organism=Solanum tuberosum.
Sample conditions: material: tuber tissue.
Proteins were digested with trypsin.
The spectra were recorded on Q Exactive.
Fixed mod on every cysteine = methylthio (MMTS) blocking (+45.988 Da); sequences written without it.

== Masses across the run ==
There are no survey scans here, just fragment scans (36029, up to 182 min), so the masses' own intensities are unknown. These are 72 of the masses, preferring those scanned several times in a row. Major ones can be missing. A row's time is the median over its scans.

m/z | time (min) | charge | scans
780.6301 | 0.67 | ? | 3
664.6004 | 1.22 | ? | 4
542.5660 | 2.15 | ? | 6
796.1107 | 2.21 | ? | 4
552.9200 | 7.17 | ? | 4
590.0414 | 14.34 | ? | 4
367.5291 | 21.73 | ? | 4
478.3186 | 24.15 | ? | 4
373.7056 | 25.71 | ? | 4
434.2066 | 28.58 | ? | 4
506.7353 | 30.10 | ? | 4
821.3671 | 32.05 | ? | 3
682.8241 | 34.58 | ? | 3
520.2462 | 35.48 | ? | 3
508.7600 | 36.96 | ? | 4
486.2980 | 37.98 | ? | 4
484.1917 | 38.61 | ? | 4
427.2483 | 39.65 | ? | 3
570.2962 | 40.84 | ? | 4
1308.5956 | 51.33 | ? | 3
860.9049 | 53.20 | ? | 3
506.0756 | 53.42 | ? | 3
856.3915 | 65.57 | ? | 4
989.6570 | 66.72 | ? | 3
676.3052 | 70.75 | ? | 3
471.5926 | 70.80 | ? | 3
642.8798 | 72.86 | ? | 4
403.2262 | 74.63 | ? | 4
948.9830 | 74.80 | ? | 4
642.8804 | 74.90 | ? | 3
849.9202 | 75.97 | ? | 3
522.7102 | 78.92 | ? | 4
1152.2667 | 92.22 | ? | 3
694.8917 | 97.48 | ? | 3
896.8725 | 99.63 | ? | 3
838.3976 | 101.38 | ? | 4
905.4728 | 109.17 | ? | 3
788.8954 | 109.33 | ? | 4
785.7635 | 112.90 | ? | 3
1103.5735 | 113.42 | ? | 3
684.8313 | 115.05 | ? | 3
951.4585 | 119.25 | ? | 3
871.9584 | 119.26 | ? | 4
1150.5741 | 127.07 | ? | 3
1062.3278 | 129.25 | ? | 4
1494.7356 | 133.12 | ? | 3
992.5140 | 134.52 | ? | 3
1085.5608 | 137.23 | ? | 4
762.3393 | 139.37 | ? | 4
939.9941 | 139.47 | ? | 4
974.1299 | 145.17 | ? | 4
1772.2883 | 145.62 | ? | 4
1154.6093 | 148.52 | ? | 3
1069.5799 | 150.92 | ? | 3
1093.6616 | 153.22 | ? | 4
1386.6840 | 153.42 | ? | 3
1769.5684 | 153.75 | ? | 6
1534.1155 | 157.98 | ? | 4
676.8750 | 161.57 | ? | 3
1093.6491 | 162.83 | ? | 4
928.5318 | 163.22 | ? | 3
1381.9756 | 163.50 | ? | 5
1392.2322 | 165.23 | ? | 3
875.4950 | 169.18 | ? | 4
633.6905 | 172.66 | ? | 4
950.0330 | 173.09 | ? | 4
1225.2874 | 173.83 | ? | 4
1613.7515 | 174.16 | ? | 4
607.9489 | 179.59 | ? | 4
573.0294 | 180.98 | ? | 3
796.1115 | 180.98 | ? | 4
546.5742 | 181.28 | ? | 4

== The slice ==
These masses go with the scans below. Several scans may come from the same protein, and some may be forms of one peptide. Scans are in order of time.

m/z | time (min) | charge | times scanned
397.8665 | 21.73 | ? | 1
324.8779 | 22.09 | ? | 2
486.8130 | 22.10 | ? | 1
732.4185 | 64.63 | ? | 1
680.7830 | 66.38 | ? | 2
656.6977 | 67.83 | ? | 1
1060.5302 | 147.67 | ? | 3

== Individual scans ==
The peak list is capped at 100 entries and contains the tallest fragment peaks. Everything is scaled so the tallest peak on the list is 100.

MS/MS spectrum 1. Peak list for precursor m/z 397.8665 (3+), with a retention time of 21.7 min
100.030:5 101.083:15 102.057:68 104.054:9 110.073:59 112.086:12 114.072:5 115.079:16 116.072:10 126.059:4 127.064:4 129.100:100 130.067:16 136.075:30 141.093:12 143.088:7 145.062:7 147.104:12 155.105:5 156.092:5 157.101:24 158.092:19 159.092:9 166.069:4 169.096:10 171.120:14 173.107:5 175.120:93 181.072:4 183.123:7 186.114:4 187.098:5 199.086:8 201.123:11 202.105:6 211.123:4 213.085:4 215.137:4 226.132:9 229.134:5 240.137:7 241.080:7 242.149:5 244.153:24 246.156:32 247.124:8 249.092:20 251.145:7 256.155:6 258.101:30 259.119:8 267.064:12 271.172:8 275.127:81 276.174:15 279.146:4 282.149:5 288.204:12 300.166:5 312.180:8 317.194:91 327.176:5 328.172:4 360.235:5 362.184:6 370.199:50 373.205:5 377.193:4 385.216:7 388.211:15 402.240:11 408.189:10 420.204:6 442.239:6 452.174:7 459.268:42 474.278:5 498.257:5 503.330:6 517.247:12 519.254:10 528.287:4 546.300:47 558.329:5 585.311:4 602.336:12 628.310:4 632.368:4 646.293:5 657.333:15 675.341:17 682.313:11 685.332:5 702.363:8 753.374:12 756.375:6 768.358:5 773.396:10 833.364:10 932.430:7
Peak labels:
y1 +R	175.120
y2 +I	288.204
y3 +N	402.240
y4 +G	459.268
y5 +S	546.300
y6 +E	675.341
b2 +HH	275.127
b3 +L	388.211
b4 +E	517.247
b5 +E	646.293
y1-NH3	158.092
y2-NH3	271.172
y3-NH3	385.216
y4-NH3	442.239
y5-H2O	528.287
y6-H2O	657.333
y9-NH3++	519.254
b3-H2O	370.199
imm(H)	110.073
imm(R-NH3)	112.086
Proposed peptides:
- HHLEESGNIR 99%
Protein: Translin (KY290_005684, A0ABQ7WEU5)

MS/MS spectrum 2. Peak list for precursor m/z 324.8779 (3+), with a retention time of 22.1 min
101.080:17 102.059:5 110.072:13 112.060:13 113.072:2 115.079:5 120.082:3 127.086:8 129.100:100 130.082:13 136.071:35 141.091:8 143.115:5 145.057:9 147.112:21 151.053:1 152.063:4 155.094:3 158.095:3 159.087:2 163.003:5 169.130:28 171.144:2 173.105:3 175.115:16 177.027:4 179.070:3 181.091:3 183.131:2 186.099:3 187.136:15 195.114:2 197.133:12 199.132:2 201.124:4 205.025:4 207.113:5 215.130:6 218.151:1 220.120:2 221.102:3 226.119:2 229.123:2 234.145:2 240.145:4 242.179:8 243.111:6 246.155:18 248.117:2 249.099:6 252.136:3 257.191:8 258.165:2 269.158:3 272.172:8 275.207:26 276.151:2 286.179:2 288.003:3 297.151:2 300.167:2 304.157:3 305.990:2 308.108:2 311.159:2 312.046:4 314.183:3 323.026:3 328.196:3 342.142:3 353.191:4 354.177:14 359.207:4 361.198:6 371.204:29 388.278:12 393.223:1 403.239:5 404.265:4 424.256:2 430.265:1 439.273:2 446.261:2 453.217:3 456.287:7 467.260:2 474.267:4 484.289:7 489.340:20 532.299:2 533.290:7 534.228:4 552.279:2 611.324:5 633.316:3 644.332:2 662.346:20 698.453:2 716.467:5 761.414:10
Peak labels:
y1 +K	147.112
y2 +K	275.207
y4 +TI	489.340
y7 +GGI	716.467
b4	314.183
b5 +G	371.204
b6 +I	484.289
y7-H2O	698.453
b5-H2O	353.191
b5-NH3	354.177
b6-NH3	467.260
Proposed peptides:
- KGAGGITIKK 99%
Protein: Profilin (KY290_008582, A0ABQ7W8T2)

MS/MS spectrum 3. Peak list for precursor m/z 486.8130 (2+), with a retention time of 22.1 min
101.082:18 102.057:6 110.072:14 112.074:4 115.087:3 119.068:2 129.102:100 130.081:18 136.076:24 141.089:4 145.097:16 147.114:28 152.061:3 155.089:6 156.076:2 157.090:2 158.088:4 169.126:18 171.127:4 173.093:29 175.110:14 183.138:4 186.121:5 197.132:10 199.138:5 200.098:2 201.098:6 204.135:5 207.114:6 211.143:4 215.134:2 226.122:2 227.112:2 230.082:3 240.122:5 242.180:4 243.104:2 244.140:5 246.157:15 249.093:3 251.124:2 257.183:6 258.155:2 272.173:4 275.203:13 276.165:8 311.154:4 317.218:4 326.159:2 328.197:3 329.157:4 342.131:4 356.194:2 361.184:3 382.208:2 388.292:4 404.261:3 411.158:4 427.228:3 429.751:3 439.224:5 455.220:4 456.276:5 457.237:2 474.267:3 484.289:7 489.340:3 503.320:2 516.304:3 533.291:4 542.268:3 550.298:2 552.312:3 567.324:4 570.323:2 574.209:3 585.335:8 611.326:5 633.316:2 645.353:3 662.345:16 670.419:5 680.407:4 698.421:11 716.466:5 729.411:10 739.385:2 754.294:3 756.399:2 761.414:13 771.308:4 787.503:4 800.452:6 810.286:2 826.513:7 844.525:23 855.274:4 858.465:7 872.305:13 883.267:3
Same neutral mass as scan 2, in a different charge state and at about the same time. The peaks in common include that scan's b6, y1, y2, y4 and y7.
Peak labels:
y1 +K	147.114
y2 +K	275.203
y3 +I	388.292
y4 +T	489.340
y7 +GGI	716.466
y8 +A	787.503
y9 +G	844.525
b2 +KG	186.121
b6	484.289
b7 +T	585.335
b8 +I	698.421
b9 +K	826.513
y1-H2O	129.102
b7-H2O	567.324
b8-H2O	680.407
Proposed peptides:
- KGAGGITIKK 99%
Protein: Profilin (KY290_008582, A0ABQ7W8T2)

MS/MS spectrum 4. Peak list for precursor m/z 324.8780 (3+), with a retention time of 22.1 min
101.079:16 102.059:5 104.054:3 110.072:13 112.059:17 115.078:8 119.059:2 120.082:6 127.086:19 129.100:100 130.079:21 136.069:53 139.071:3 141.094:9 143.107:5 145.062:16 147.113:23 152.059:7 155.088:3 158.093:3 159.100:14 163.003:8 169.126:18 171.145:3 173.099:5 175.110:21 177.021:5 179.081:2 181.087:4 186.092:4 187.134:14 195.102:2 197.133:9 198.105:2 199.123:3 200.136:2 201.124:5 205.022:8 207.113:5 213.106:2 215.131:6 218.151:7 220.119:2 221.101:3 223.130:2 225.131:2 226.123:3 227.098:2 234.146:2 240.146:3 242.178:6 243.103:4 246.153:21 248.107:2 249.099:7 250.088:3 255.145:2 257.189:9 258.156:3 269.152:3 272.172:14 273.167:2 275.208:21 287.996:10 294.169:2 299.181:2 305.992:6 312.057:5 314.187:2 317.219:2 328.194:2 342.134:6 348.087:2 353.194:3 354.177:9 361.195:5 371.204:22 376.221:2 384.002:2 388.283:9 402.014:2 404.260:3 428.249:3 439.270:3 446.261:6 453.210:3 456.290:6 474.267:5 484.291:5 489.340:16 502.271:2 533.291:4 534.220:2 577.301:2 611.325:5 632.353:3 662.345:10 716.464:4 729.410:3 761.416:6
Same precursor as scan 2 and at about the same time. Recurring here: that scan's b5, b6, y1, y2, y4 and y7.
Peak labels:
y1 +K	147.113
y2 +K	275.208
y4 +TI	489.340
y7 +GGI	716.464
b5	371.204
b6 +I	484.291
b5-H2O	353.194
b5-NH3	354.177
Proposed peptides:
- KGAGGITIKK 90%
Protein: Profilin (KY290_008582, A0ABQ7W8T2)

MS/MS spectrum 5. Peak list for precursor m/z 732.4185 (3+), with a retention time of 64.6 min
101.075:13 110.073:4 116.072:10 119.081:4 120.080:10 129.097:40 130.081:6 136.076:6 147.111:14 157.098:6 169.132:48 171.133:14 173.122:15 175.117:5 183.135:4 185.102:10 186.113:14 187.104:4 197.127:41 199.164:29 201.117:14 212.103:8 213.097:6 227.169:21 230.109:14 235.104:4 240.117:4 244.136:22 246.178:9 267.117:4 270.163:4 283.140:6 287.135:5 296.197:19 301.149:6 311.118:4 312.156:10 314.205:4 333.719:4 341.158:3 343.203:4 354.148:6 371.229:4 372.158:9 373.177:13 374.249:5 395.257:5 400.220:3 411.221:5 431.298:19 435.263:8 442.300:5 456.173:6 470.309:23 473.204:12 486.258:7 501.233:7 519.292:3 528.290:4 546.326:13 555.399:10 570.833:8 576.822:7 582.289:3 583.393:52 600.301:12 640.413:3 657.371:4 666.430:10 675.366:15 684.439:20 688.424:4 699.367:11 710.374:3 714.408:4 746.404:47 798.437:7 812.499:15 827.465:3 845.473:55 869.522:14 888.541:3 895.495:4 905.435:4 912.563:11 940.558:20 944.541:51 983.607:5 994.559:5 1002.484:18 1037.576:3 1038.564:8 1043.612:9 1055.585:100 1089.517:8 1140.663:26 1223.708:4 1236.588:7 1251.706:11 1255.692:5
Peak labels:
y1 +K	147.111
y2 +V	246.178
y4 +GK	431.298
y5 +D	546.326
y6 +E	675.366
y7 +A	746.404
y8 +V	845.473
y9 +V	944.541
y10 +V	1043.612
y11 +P	1140.663
y11++	570.833
y12 +D	1255.692
b4	470.309
b5 +I	583.393
b6 +T	684.439
b7 +Q	812.499
b8 +G	869.522
b8++	435.263
b9 +A	940.558
b10 +D	1055.585
b11++ +P	576.822
b12 +V	1251.706
y8-H2O	827.465
b6-H2O	666.430
b6-H2O++	333.719
b10-H2O	1037.576
b10-NH3	1038.564
b10-H2O++	519.292
a5	555.399
a9	912.563
a12	1223.708
internal PV-CO	169.132
internal PV	197.127
internal TQG	287.135
internal PVV	296.197
internal DGK	301.149
internal DPV	312.156
internal ITV	314.205
internal ITQG	400.220
internal DPVV	411.221
Proposed peptides:
- RITVITQGADPVVVAEDGKVK 99%
Protein: Adenosine kinase (KY290_035951, A0ABQ7TRE0)

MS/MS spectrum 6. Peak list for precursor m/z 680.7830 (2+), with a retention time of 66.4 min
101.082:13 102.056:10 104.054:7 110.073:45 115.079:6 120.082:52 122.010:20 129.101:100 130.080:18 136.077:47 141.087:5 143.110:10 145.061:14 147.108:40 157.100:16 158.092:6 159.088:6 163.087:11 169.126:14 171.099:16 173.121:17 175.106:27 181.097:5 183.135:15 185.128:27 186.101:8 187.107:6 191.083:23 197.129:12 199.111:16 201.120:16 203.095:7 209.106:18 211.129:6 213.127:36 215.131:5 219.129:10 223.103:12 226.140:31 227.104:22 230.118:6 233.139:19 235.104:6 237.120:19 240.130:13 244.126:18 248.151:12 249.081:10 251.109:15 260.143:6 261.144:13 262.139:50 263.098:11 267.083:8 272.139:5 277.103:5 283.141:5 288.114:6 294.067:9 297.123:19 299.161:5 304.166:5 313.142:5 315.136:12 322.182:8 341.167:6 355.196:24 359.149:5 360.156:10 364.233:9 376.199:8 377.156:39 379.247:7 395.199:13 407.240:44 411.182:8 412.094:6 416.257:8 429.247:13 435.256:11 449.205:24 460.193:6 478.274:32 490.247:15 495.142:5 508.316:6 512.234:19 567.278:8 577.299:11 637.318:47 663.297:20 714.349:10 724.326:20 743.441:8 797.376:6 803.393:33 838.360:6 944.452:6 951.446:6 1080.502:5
Peak labels:
y2 +FA	237.120
y4 +PD	449.205
y5 +K	577.299
y7 +PE	803.393
b2 +SG	145.061
imm(E)	102.056
imm(F)	120.082
imm(Y)	136.077
Proposed peptides:
- SGCTYPEKPDFA 90%
Protein: Adenosine kinase (KY290_035951, A0ABQ7TRE0)

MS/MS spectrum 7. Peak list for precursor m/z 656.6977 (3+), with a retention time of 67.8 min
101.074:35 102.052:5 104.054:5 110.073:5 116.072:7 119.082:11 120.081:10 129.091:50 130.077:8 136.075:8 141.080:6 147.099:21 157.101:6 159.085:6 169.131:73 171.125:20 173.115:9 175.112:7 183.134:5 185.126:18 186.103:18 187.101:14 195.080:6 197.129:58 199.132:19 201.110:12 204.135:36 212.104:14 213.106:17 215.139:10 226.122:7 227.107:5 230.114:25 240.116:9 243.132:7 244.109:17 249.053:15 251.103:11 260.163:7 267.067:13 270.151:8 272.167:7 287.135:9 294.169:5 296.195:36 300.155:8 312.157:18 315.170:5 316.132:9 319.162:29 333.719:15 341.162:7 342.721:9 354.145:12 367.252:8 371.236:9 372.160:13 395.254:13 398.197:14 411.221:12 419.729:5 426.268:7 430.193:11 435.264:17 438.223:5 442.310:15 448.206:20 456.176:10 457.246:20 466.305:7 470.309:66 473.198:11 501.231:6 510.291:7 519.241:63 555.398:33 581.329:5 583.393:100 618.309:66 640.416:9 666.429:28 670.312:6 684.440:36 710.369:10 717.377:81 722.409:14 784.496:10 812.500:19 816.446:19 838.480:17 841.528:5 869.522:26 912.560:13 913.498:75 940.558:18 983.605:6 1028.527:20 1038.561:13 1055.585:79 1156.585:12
Relative to scan 5, the neutral mass is about 227.16 Da lighter. The peaks in common include scan 5's b4, b5, b6, b7, b8, b8++, b9 and b10. Moved by the same mass: that scan's y4 to 204.135 (y2 here), y5 to 319.162 (y3 here), y6 to 448.206 (y4 here), y7 to 519.241 (y5 here), y8 to 618.309 (y6 here).
Peak labels:
y2 +GK	204.135
y3 +D	319.162
y4 +E	448.206
y5 +A	519.241
y6 +V	618.309
y7 +V	717.377
y8 +V	816.446
y9 +P	913.498
y10 +D	1028.527
y12 +GA	1156.585
b3 +RIT	371.236
b4 +V	470.309
b5 +I	583.393
b6 +T	684.440
b6++	342.721
b7 +Q	812.500
b8 +G	869.522
b8++	435.264
b9 +A	940.558
b10 +D	1055.585
y4-H2O	430.193
y5-H2O	501.231
b6-H2O	666.429
b6-H2O++	333.719
b10-NH3	1038.561
a4	442.310
a5	555.398
a8	841.528
a9	912.560
internal PV	197.129
internal TQ-H2O	212.104
internal IT	215.139
internal TQ	230.114
internal TQG	287.135
internal PVV	296.195
internal VAE	300.155
internal DPV	312.157
internal DPVV	411.221
internal PVVVA	466.305
Proposed peptides:
- RITVITQGADPVVVAEDGK 99%
Protein: Adenosine kinase (KY290_035951, A0ABQ7TRE0)

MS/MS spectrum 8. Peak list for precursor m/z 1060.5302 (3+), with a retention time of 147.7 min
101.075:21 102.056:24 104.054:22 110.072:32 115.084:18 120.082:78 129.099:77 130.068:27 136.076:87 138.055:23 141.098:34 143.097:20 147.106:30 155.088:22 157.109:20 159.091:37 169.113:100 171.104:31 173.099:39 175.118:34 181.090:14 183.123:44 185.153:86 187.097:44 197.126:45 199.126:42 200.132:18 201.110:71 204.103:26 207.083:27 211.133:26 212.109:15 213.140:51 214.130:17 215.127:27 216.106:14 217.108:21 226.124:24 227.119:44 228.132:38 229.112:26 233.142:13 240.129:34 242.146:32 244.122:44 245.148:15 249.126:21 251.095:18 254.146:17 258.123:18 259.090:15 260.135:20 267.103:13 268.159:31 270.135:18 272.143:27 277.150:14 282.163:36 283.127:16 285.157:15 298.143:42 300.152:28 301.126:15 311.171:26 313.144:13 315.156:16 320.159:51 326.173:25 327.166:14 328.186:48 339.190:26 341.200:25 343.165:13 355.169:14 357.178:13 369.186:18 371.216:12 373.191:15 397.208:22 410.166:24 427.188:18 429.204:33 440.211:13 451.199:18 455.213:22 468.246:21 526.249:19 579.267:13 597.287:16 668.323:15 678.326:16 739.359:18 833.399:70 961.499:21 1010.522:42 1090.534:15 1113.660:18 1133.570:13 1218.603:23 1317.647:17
Peak labels:
y1 +R	175.118
y7	833.399
y8 +K	961.499
y9 +E	1090.534
y10 +Q	1218.603
y11 +V	1317.647
y18++	1010.522
y20++ +FV	1133.570
b3 +LVD	328.186
y1-H2O	157.109
b5-NH3	526.249
imm(E)	102.056
imm(F)	120.082
Proposed peptides:
- LVDTNGAGDAFVGGFLSQLVQEKPIAECVR 90%
Protein: Adenosine kinase (KY290_035951, A0ABQ7TRE0)

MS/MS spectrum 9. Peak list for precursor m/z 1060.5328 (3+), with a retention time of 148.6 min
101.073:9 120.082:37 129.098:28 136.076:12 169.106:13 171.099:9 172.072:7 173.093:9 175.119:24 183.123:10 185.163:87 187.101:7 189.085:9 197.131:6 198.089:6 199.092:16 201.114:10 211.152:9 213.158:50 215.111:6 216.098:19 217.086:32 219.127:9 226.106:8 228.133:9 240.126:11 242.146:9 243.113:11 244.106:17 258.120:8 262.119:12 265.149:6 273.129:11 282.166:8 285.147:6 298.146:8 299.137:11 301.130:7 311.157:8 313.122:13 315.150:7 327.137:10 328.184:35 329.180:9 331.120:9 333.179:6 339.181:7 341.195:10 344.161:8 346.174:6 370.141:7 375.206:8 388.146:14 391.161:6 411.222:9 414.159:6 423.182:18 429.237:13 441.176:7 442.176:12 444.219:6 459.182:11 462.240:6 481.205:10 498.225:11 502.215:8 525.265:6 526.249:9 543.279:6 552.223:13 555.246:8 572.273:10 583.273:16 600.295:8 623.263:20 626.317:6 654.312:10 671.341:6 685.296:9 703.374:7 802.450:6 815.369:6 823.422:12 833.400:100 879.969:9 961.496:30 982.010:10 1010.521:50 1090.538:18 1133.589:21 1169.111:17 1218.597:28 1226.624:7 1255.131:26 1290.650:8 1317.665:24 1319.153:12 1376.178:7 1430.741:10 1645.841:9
Same precursor as scan 8. Recurring here: that scan's y1, y7, y8, y9, y10, y11, y18++ and y20++.
Peak labels:
y1 +R	175.119
y3 +CV	423.182
y4 +E	552.223
y5 +A	623.263
y7 +PI	833.400
y8 +K	961.496
y9 +E	1090.538
y10 +Q	1218.597
y11 +V	1317.665
y12 +L	1430.741
y14 +SQ	1645.841
y14++	823.422
y15++ +L	879.969
y17++ +GF	982.010
y18++ +G	1010.521
y20++ +FV	1133.589
y21++ +A	1169.111
y22++ +D	1226.624
y23++ +G	1255.131
y24++ +A	1290.650
y25++ +G	1319.153
y26++ +N	1376.178
b2 +LV	213.158
b3 +D	328.184
b4 +T	429.237
b5 +N	543.279
b6 +G	600.295
b7 +A	671.341
b4-H2O	411.222
b5-H2O	525.265
b5-NH3	526.249
b6-NH3	583.273
b7-NH3	654.312
a2	185.163
internal NG	172.072
internal TN-H2O	198.089
internal TN	216.098
internal VQ	228.133
internal GGF	262.119
internal LSQ	329.180
internal DTNG	388.146
internal GDAF	391.161
imm(F)	120.082
Proposed peptides:
- LVDTNGAGDAFVGGFLSQLVQEKPIAECVR 99%
Protein: Adenosine kinase (KY290_035951, A0ABQ7TRE0)

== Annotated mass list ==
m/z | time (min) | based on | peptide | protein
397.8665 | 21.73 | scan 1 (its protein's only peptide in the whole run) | HHLEESGNIR | Translin (A0ABQ7WEU5) (rests on one peptide)
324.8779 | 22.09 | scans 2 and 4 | KGAGGITIKK | Profilin (A0ABQ7W8T2)
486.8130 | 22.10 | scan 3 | KGAGGITIKK | Profilin (A0ABQ7W8T2)
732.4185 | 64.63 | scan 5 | RITVITQGADPVVVAEDGKVK | Adenosine kinase (A0ABQ7TRE0)
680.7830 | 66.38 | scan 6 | SGCTYPEKPDFA | Adenosine kinase (A0ABQ7TRE0)
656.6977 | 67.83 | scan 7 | RITVITQGADPVVVAEDGK | Adenosine kinase (A0ABQ7TRE0)
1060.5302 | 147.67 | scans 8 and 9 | LVDTNGAGDAFVGGFLSQLVQEKPIAECVR | Adenosine kinase (A0ABQ7TRE0)

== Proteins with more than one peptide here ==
- Scans 5, 6, 7, 8 and 9: 4 peptides of Adenosine kinase (KY290_035951, A0ABQ7TRE0). These scans cover residues 256-276, 288-317 and 330-341 of its 341 residues.